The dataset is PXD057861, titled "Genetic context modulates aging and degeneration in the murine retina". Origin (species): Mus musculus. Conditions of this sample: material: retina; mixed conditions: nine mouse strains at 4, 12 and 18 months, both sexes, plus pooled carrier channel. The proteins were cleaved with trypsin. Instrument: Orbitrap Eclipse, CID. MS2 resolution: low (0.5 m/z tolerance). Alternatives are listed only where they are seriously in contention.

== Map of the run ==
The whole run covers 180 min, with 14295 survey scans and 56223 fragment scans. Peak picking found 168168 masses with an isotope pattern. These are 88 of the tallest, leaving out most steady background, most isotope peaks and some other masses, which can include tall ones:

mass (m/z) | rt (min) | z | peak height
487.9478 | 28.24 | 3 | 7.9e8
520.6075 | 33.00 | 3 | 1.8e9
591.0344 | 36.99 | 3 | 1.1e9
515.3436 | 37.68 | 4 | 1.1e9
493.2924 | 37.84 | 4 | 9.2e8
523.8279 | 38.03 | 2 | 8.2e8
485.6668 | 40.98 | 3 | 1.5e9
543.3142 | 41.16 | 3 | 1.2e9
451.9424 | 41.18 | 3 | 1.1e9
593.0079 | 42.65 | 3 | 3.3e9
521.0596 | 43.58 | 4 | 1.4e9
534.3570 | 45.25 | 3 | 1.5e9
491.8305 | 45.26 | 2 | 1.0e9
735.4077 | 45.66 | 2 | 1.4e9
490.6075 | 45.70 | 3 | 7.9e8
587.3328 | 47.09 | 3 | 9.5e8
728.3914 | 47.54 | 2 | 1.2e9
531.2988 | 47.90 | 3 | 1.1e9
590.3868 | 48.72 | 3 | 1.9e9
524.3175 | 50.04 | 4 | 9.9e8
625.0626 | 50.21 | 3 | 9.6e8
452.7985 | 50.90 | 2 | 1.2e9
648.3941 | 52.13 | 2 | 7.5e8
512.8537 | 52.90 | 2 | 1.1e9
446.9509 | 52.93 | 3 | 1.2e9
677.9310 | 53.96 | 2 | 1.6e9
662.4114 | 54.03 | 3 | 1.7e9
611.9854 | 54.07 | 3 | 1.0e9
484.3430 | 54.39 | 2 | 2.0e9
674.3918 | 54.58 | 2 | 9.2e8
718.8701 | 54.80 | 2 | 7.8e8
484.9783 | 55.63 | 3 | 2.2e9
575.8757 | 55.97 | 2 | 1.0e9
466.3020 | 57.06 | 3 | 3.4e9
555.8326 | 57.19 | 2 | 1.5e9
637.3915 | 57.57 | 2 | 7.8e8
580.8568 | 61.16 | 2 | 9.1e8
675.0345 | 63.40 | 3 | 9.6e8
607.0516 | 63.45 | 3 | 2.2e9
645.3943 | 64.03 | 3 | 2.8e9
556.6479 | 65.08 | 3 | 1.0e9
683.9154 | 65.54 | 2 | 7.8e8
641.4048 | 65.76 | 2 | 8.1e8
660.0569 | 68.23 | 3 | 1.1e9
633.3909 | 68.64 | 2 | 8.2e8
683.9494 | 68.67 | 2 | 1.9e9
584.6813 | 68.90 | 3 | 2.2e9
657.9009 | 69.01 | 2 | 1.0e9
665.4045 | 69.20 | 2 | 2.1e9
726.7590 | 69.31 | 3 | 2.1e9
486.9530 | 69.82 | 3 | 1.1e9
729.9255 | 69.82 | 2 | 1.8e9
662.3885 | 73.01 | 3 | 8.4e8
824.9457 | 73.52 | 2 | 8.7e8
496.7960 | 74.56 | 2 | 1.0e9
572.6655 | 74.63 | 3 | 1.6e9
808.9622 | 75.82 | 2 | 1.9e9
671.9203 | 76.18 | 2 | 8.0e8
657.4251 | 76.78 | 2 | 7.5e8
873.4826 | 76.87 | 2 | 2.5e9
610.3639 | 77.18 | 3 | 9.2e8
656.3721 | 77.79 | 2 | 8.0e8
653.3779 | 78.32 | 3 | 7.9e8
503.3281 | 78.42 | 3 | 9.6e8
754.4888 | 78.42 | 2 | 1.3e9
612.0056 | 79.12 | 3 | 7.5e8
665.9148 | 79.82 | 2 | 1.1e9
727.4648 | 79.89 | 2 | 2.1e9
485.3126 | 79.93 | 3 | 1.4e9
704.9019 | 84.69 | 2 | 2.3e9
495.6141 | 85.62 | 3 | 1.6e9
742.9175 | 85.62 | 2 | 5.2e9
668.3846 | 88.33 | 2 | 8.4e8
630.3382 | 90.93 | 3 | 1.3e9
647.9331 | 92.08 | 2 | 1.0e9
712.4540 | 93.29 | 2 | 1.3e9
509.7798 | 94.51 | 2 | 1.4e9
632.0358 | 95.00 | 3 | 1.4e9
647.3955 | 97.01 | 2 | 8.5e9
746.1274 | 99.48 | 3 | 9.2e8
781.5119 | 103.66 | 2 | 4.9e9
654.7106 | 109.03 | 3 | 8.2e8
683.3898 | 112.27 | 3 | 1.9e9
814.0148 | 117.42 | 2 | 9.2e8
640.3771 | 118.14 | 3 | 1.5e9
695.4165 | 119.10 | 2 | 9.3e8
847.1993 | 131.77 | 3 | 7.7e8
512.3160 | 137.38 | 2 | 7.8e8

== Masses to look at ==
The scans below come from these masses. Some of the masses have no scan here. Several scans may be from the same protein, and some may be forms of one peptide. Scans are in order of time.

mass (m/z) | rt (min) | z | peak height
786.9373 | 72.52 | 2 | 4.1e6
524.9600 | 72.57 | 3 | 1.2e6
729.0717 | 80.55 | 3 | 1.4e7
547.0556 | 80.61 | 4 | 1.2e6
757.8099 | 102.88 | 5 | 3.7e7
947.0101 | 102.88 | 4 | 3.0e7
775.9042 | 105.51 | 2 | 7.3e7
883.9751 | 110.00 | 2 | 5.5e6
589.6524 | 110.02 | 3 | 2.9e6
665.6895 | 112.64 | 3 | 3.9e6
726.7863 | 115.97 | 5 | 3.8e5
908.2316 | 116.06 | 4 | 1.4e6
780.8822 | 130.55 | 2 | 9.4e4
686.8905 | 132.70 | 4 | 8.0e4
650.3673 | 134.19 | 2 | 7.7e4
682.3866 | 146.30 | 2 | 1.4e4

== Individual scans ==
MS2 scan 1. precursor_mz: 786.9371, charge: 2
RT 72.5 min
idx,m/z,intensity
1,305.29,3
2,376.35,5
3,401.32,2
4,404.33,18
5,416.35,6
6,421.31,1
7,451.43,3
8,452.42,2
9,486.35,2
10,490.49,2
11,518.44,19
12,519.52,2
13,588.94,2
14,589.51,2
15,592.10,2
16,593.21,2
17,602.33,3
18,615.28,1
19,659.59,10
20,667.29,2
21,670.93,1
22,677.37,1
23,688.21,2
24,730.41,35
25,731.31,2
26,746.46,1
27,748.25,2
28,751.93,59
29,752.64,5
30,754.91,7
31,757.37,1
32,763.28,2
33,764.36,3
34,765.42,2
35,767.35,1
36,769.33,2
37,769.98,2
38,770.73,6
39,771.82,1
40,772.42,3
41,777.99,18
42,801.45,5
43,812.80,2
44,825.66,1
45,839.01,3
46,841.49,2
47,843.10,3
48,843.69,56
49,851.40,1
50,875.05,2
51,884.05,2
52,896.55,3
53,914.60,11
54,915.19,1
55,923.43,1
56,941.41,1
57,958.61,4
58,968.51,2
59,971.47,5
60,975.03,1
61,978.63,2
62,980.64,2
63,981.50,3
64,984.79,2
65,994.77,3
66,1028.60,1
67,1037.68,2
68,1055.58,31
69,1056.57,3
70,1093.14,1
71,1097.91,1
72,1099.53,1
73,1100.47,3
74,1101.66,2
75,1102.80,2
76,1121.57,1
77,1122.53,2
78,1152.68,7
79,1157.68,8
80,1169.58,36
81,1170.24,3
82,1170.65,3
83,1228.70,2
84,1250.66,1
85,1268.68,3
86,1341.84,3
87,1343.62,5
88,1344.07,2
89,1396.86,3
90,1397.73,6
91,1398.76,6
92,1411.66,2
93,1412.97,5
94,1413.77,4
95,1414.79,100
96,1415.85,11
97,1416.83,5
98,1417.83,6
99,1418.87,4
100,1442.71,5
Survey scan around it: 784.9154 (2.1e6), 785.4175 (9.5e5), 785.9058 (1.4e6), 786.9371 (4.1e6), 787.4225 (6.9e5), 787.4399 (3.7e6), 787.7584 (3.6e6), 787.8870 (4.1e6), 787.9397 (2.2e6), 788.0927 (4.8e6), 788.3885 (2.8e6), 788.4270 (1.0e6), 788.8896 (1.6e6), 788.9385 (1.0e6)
What each peak is: 376.35 a_1, 404.33 b_1, 416.35 y_4, 518.44 b_2, 519.52 b_2 iso1, 602.33 y_6, 659.59 y_7, 730.41 b_4, 731.31 b_4 iso1, 772.42 y_8, 777.99 prec-H2O++, 801.45 b_5, 843.69 y_9, 896.55 b_6-H2O, 914.60 b_6, 958.61 y_10, 971.47 b_7, 1037.68 y_11-H2O, 1055.58 y_11, 1056.57 y_11 iso1, 1152.68 y_12-NH3, 1157.68 b_9, 1169.58 y_12, 1341.84 b_11, 1398.76 b_12
Call: [+304.2071]-VNPDAIGGEALGR (99%)
Protein: a variant or close relative of Hemoglobin subunit beta-1 (Hbb-b1, P02088)

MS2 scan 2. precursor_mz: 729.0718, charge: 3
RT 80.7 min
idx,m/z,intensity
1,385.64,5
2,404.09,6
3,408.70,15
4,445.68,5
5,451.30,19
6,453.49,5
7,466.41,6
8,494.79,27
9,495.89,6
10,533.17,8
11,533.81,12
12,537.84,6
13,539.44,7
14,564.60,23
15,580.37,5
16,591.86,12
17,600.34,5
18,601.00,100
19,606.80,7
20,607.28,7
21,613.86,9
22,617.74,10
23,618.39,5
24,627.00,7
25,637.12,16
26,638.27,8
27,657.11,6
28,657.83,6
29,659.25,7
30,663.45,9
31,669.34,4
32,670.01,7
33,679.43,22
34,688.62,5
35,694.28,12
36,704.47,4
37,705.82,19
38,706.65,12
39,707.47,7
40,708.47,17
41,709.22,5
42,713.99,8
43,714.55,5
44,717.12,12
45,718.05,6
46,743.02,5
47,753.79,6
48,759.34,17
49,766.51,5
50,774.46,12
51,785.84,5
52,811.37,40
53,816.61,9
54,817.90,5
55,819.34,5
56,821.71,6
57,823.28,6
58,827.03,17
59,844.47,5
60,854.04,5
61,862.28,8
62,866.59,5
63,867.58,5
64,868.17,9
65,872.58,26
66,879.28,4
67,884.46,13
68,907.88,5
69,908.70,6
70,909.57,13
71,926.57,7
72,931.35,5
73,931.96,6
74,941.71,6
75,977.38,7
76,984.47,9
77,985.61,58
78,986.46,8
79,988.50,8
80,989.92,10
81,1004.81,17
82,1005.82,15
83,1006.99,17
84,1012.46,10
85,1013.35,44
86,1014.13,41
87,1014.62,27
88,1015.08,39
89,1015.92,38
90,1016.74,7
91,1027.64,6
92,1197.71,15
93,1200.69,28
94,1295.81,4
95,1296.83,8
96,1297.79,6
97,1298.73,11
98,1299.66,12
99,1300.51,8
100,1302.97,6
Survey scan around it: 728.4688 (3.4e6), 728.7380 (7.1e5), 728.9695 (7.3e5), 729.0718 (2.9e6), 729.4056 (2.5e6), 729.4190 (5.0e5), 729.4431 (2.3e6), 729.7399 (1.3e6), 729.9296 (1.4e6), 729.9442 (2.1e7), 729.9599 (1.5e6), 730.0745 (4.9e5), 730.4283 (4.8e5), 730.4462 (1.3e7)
What each peak is: 451.30 y_1, 494.79 y_6++, 591.86 y_8-H2O++, 601.00 y_8++, 679.43 y_3, 713.99 y_10++, 759.34 b_4, 811.37 b_12++, 816.61 y_4, 827.03 y_12++, 868.17 b_13++, 872.58 b_5, 985.61 b_6, 986.46 b_6 iso1, 988.50 y_6, 1197.71 b_8, 1200.69 y_8
Call: [+304.2071]-VEPEILPDGDHDLK[+304.2071] (99%)
Protein: Fructose-bisphosphate aldolase A (Aldoa, P05064) (or a close relative)

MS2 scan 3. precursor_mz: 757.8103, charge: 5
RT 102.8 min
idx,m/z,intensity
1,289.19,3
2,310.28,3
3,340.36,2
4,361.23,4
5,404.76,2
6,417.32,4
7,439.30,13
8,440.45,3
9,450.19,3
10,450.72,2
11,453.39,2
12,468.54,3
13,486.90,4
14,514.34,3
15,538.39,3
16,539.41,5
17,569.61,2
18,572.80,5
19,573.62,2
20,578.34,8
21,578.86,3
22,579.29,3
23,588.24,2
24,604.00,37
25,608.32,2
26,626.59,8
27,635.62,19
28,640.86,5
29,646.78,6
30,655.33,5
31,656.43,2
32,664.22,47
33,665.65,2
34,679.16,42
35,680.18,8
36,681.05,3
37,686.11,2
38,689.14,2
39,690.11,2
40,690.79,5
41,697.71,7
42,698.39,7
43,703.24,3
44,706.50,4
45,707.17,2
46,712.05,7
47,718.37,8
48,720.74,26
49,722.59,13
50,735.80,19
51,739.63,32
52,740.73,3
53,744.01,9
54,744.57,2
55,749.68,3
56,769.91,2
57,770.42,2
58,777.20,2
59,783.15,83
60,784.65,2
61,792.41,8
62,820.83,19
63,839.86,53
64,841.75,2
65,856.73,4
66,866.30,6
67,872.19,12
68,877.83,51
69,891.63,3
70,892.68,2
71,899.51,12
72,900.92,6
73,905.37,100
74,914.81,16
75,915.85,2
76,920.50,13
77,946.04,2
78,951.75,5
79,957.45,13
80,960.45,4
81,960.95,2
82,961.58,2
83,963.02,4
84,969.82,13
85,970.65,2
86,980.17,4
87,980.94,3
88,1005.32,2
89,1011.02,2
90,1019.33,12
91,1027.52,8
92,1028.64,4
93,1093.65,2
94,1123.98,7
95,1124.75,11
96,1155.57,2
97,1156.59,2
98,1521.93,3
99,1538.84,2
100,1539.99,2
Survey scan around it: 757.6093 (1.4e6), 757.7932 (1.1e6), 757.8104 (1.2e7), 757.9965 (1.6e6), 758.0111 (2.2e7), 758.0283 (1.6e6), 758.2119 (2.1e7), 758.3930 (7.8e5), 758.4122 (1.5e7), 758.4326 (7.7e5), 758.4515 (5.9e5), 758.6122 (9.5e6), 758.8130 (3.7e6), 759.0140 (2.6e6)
What each peak is: 468.54 b_1, 539.41 b_2, 626.59 b_3, 635.62 b_8++, 664.22 b_9++, 679.16 y_9++, 720.74 y_3, 722.59 b_4-NH3, 735.80 y_10++, 739.63 b_4, 740.73 b_4 iso1, 744.01 y_17-H2O+++, 783.15 y_18+++, 820.83 y_19+++, 839.86 y_20+++, 877.83 y_21+++, 899.51 b_5, 905.37 y_13++, 920.50 y_22+++, 969.82 y_14++, 1019.33 y_15++, 1521.93 b_11-NH3, 1538.84 b_11, 1539.99 b_11 iso1
Call: [+304.2071]-YASIC[+57.0215]QQNGIVPIVEPEILPDGDHDLK[+304.2071]R (99%)
Protein: Fructose-bisphosphate aldolase A (Aldoa, P05064) (or a close relative)

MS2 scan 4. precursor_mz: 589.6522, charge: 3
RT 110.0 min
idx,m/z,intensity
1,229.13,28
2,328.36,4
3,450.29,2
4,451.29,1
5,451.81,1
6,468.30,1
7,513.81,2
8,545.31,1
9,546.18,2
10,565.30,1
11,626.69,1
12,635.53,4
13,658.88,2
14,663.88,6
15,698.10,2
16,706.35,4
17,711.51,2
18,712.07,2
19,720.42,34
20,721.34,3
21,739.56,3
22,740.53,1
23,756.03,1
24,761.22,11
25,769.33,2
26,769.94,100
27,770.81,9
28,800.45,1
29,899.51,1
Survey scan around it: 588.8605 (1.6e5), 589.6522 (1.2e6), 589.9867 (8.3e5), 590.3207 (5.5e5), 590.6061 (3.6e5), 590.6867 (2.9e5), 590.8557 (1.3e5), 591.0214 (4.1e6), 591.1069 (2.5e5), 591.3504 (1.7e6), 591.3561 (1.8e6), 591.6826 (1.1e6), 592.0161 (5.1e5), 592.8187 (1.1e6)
Against scan 3, the neutral mass is about 2018.08 Da lighter. Shared peaks include that scan's b_4, b_8++ and b_9++.
What each peak is: 229.13 y_2, 328.36 y_3, 635.53 b_8++, 663.88 b_9++, 720.42 b_10++, 739.56 b_4, 761.22 b_11-H2O++, 769.94 b_11++
Call: [+304.2071]-YASIC[+57.0215]QQNGIVPI (80%); [+304.2071]-YASIC[+57.0215]QQNGLVPI (10%)
Mass alone cannot separate the I and L versions.
Protein: Fructose-bisphosphate aldolase A (Aldoa, P05064) (or a close relative)

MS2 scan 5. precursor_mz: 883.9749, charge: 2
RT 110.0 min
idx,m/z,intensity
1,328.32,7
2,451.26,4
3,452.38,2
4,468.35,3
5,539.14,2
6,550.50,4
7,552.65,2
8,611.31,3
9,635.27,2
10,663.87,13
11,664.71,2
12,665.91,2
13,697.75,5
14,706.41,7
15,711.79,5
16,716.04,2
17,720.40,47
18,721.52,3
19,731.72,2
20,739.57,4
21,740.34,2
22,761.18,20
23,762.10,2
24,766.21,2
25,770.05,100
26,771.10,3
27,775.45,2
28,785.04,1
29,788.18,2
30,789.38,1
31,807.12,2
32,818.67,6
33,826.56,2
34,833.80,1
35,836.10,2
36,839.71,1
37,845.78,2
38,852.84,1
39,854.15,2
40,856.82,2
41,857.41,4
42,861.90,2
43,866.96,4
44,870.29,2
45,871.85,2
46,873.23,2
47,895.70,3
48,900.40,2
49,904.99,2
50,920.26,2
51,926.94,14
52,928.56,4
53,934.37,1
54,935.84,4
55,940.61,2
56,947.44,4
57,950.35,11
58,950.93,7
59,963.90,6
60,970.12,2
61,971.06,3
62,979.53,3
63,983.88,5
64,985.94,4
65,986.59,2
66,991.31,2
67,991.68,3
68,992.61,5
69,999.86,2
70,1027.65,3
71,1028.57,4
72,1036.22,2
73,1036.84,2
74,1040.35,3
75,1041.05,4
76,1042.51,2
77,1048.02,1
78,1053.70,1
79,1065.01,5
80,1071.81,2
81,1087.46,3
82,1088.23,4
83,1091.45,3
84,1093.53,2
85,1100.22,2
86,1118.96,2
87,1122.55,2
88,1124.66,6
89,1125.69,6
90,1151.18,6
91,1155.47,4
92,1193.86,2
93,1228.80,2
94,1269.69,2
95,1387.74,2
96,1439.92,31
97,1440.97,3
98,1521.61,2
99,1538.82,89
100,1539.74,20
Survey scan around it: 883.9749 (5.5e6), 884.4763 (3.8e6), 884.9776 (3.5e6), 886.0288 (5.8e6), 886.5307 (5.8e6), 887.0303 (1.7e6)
Compared with scan 3, this peptide measures about 2018.08 Da lighter. Shared peaks include that scan's b_1, b_4 and b_11.
What each peak is: 328.32 y_3, 468.35 b_1, 739.57 b_4, 1027.65 b_6, 1028.57 y_9, 1124.66 y_10-NH3, 1228.80 y_11, 1439.92 b_10, 1440.97 b_10 iso1, 1538.82 b_11, 1539.74 b_11 iso1
Call: [+304.2071]-YASIC[+57.0215]QQNGIVPI (90%); [+304.2071]-YASIC[+57.0215]QQNGLVPI (10%)
Mass alone cannot separate the I and L versions.
Protein: Fructose-bisphosphate aldolase A (Aldoa, P05064) (or a close relative)

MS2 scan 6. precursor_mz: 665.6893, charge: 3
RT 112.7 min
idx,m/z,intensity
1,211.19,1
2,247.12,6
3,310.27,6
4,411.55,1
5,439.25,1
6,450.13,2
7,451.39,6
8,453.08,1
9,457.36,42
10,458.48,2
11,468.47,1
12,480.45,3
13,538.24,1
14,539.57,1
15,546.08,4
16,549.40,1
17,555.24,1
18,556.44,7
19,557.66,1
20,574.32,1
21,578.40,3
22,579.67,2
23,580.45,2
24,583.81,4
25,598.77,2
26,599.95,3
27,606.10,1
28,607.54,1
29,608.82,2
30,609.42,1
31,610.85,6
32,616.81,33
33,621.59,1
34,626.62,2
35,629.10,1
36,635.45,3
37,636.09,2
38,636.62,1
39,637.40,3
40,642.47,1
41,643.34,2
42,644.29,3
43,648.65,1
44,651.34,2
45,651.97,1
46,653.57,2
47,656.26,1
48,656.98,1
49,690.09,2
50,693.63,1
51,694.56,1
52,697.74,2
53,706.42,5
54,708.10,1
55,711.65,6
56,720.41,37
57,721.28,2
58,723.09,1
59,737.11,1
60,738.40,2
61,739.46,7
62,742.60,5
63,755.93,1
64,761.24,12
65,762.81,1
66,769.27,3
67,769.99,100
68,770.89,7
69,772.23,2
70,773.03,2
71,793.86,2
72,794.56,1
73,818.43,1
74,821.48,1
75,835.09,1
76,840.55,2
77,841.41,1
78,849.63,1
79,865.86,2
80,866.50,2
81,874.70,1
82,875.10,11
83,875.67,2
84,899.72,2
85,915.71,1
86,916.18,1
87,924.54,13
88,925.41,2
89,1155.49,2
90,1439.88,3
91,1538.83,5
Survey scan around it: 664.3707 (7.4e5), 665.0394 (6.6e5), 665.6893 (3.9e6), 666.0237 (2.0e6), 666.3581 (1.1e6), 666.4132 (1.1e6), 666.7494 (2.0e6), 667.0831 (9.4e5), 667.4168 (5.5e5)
Against scan 5, the neutral mass is about 228.11 Da heavier. Shared peaks include scan 5's b_4, b_10 and b_11. Moved by the same mass: scan 5's y_3 to 556.44 (y_5 here).
What each peak is: 247.12 y_2, 457.36 y_4, 458.48 y_4 iso1, 556.44 y_5, 578.40 b_7++, 635.45 b_8++, 720.41 b_10++, 739.46 b_4, 761.24 b_11-H2O++, 769.99 b_11++, 875.10 b_13++, 924.54 b_14++, 1439.88 b_10, 1538.83 b_11
Call: [+304.2071]-YASIC[+57.0215]QQNGIVPIVE (90%); [+304.2071]-YASIC[+57.0215]QQNGLVPIVE (10%)
Mass alone cannot separate the I and L versions.
Protein: Fructose-bisphosphate aldolase A (Aldoa, P05064) (or a close relative)

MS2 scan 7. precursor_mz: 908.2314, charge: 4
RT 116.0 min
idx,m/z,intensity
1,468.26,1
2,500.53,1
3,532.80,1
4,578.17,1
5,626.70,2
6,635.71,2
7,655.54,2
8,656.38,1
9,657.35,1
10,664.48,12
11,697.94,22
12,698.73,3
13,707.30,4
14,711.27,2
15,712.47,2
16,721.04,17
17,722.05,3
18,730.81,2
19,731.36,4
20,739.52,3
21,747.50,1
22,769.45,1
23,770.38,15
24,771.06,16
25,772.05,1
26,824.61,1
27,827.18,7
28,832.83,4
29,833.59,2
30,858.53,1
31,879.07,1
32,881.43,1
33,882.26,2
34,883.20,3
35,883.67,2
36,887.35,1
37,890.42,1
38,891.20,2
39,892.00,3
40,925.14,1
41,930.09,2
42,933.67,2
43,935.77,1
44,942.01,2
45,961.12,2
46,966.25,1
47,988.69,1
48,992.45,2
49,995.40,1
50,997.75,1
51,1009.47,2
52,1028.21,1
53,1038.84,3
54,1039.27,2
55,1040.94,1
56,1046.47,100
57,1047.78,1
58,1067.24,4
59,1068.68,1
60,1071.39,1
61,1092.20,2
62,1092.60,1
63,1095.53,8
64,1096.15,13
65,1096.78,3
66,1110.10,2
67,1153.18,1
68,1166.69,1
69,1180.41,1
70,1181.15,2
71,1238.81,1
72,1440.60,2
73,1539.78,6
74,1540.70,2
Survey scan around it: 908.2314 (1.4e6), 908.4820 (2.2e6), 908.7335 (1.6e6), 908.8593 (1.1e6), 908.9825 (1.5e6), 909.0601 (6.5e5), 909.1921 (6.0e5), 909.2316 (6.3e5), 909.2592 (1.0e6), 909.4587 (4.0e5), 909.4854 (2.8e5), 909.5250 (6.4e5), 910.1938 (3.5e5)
What each peak is: 664.48 b_9++, 697.94 y_16+++, 721.04 b_10++, 730.81 y_17+++, 739.52 b_4, 770.38 b_11++, 827.18 y_12++, 1046.47 y_16++, 1095.53 y_17++, 1440.60 b_10, 1539.78 b_11, 1540.70 b_11 iso1
Call: [+304.2071]-YASIC[+57.0215]QQN[+0.9840]GIVPIVEPEILPDGDHDLK[+304.2071] (85%)
Protein: Fructose-bisphosphate aldolase A (Aldoa, P05064) (or a close relative)

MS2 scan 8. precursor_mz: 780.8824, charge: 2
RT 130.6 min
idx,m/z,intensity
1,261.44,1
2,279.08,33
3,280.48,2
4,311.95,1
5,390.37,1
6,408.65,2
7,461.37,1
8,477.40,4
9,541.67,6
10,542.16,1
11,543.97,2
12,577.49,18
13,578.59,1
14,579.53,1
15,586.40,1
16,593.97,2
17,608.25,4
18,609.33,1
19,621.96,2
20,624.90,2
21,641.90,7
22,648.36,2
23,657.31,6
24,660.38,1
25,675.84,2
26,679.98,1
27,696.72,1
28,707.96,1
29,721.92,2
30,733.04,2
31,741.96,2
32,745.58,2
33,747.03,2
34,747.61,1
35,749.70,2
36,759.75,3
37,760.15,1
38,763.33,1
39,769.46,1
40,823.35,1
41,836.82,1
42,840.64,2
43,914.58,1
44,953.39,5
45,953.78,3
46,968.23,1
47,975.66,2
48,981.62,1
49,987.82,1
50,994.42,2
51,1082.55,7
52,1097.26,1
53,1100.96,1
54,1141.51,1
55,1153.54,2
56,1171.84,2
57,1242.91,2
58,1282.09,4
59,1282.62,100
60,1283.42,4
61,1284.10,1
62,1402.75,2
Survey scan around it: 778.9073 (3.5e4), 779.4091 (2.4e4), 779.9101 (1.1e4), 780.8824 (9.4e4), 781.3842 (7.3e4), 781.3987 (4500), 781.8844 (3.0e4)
What each peak is: 279.08 y_2, 577.49 b_8++, 608.25 y_5, 609.33 y_5 iso1, 953.39 b_6, 1082.55 b_7, 1153.54 b_8, 1282.62 b_9
Call: [+304.2071]-DFMAALEAEPY (99%)
Protein: Microtubule-associated protein 4 (Map4, P27546)

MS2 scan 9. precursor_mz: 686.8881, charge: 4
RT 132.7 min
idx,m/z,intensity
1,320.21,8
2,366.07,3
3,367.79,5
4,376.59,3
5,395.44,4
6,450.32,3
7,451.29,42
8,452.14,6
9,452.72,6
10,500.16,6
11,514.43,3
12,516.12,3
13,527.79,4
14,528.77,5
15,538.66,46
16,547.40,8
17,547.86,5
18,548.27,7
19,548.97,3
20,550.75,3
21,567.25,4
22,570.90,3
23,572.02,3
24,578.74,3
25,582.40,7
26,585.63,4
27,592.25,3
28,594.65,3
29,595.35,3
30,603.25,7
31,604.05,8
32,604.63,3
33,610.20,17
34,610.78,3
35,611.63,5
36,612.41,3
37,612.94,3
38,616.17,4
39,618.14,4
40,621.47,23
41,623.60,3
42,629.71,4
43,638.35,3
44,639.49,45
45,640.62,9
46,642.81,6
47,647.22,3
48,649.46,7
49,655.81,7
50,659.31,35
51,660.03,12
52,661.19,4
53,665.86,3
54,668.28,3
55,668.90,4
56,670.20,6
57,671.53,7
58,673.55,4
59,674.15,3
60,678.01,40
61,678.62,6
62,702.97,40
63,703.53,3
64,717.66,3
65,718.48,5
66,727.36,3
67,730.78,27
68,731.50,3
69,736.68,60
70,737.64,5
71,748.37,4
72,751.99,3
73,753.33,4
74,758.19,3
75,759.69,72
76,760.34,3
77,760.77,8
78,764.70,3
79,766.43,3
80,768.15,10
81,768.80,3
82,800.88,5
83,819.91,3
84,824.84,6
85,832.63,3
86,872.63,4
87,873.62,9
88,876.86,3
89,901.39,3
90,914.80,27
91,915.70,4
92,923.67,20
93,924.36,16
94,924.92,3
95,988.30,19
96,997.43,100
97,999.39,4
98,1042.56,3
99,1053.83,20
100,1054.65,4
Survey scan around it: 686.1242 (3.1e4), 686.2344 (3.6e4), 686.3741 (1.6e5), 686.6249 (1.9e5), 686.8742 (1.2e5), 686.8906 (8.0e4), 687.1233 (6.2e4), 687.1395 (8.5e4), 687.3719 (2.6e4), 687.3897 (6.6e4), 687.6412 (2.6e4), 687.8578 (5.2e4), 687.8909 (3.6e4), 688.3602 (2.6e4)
What each peak is: 451.29 y_1, 452.14 y_1 iso1, 538.66 y_2, 621.47 y_3-H2O, 639.49 y_3, 640.62 y_3 iso1, 768.15 b_10++, 914.80 b_13-H2O++, 923.67 b_13++, 988.30 b_14-H2O++, 997.43 b_14++, 1053.83 b_15++
Call: [+304.2071]-FPETGYLWHVPLTFITSK[+304.2071] (99%)
Protein: Endoplasmic reticulum aminopeptidase 1 (Erap1, Q9EQH2)

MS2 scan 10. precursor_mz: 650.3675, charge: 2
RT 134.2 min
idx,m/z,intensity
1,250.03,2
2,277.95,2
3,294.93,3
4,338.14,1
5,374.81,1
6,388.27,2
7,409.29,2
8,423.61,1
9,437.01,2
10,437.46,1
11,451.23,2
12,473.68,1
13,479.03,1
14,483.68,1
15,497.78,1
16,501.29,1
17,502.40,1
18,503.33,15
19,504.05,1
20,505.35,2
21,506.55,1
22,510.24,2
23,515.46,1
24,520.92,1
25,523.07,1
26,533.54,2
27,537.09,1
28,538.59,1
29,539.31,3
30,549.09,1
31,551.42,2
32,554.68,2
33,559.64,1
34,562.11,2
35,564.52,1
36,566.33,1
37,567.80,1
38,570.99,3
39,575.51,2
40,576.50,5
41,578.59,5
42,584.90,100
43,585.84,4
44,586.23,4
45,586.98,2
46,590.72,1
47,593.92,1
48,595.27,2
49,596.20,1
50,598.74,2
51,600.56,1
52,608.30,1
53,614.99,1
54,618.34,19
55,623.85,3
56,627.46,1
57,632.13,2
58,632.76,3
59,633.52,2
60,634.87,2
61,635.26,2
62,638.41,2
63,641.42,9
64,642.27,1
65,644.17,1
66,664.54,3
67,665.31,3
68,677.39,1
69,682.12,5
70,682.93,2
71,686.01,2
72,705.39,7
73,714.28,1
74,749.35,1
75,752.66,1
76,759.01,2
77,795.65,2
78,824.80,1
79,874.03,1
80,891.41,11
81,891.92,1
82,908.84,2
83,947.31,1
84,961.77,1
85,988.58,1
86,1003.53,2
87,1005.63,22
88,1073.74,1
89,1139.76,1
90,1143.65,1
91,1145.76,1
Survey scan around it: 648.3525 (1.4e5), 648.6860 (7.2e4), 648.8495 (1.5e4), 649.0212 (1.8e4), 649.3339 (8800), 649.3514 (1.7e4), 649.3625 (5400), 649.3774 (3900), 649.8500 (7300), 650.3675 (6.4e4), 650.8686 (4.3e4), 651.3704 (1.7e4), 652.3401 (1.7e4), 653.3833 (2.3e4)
What each peak is: 294.93 y_2, 409.29 y_3, 618.34 b_3, 641.42 prec-H2O++, 682.12 y_5, 682.93 y_5 iso1, 705.39 b_4, 891.41 b_5, 1005.63 b_6
Call: [+304.2071]-SLISWNYL (99%)
Protein: Microtubule-actin cross-linking factor 1, isoforms 1/2/3/4 (Macf1, Q9QXZ0)

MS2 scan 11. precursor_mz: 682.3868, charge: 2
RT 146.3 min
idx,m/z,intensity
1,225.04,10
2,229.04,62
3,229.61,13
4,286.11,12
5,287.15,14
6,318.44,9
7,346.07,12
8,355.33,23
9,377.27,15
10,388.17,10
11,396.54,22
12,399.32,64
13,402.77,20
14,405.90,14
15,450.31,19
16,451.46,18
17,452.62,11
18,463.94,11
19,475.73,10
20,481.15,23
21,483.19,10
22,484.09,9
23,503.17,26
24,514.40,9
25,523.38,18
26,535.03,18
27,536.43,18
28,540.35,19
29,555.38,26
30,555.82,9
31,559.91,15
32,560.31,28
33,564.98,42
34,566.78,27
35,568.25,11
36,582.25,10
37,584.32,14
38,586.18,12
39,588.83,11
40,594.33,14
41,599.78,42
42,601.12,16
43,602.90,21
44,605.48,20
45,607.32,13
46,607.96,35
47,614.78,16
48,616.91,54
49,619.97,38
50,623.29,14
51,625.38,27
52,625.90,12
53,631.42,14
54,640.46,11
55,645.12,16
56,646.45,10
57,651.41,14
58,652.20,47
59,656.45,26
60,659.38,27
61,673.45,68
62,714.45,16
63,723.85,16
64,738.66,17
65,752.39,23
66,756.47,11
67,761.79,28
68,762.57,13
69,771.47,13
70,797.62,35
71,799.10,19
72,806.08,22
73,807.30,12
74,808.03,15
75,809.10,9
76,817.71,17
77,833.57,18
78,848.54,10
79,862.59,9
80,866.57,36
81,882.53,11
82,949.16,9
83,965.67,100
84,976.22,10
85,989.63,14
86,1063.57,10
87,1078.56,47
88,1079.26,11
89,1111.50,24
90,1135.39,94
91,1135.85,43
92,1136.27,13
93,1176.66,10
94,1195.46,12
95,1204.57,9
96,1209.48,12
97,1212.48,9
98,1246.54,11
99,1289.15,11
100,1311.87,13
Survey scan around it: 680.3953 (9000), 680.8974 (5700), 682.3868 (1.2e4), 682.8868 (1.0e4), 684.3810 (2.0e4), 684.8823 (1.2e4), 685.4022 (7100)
What each peak is: 229.04 y_2, 286.11 y_3, 399.32 y_4, 555.38 y_6, 673.45 prec-H2O++, 848.54 b_5-H2O, 866.57 b_5, 965.67 b_6, 1078.56 b_7, 1135.85 b_8
Call: [+304.2071]-ELMMGVLGPL (99%)
Protein: Microtubule-actin cross-linking factor 1, isoforms 1/2/3/4 (Macf1, Q9QXZ0)

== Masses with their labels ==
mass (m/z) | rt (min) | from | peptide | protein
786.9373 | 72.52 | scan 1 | [+304.2071]-VNPDAIGGEALGR | a variant or close relative of Hbb-b1
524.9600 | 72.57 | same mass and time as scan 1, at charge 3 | [+304.2071]-VNPDAIGGEALGR | a variant or close relative of Hbb-b1
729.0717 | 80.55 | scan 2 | [+304.2071]-VEPEILPDGDHDLK[+304.2071] | Aldoa (or a close relative)
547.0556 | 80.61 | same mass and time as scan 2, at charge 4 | [+304.2071]-VEPEILPDGDHDLK[+304.2071] | Aldoa (or a close relative)
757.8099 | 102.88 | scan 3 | [+304.2071]-YASIC[+57.0215]QQNGIVPIVEPEILPDGDHDLK[+304.2071]R | Aldoa (or a close relative)
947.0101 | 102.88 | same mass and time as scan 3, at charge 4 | [+304.2071]-YASIC[+57.0215]QQNGIVPIVEPEILPDGDHDLK[+304.2071]R | Aldoa (or a close relative)
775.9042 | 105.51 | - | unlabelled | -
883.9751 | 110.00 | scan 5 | [+304.2071]-YASIC[+57.0215]QQNGIVPI | Aldoa (or a close relative)
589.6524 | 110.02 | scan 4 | [+304.2071]-YASIC[+57.0215]QQNGIVPI (I or L uncertain) | Aldoa (or a close relative)
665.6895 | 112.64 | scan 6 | [+304.2071]-YASIC[+57.0215]QQNGIVPIVE | Aldoa (or a close relative)
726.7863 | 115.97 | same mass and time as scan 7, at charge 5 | [+304.2071]-YASIC[+57.0215]QQN[+0.9840]GIVPIVEPEILPDGDHDLK[+304.2071] | Aldoa (or a close relative)
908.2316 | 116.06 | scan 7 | [+304.2071]-YASIC[+57.0215]QQN[+0.9840]GIVPIVEPEILPDGDHDLK[+304.2071] | Aldoa (or a close relative)
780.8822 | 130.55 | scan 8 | [+304.2071]-DFMAALEAEPY | Map4
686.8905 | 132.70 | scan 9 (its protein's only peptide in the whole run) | [+304.2071]-FPETGYLWHVPLTFITSK[+304.2071] | Erap1 (rests on one peptide)
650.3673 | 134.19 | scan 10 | [+304.2071]-SLISWNYL | Macf1
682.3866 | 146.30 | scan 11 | [+304.2071]-ELMMGVLGPL | Macf1

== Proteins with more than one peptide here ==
- Scans 2, 3, 4, 5, 6 and 7: 5 peptides of Fructose-bisphosphate aldolase A (Aldoa, P05064). These scans cover residues 174-201 of its 364 residues. Each could also come from a close relative.
- Scans 10 and 11: 2 peptides of Microtubule-actin cross-linking factor 1, isoforms 1/2/3/4 (Macf1, Q9QXZ0). These scans cover residues 956-963 and 4559-4568 of its 7354 residues.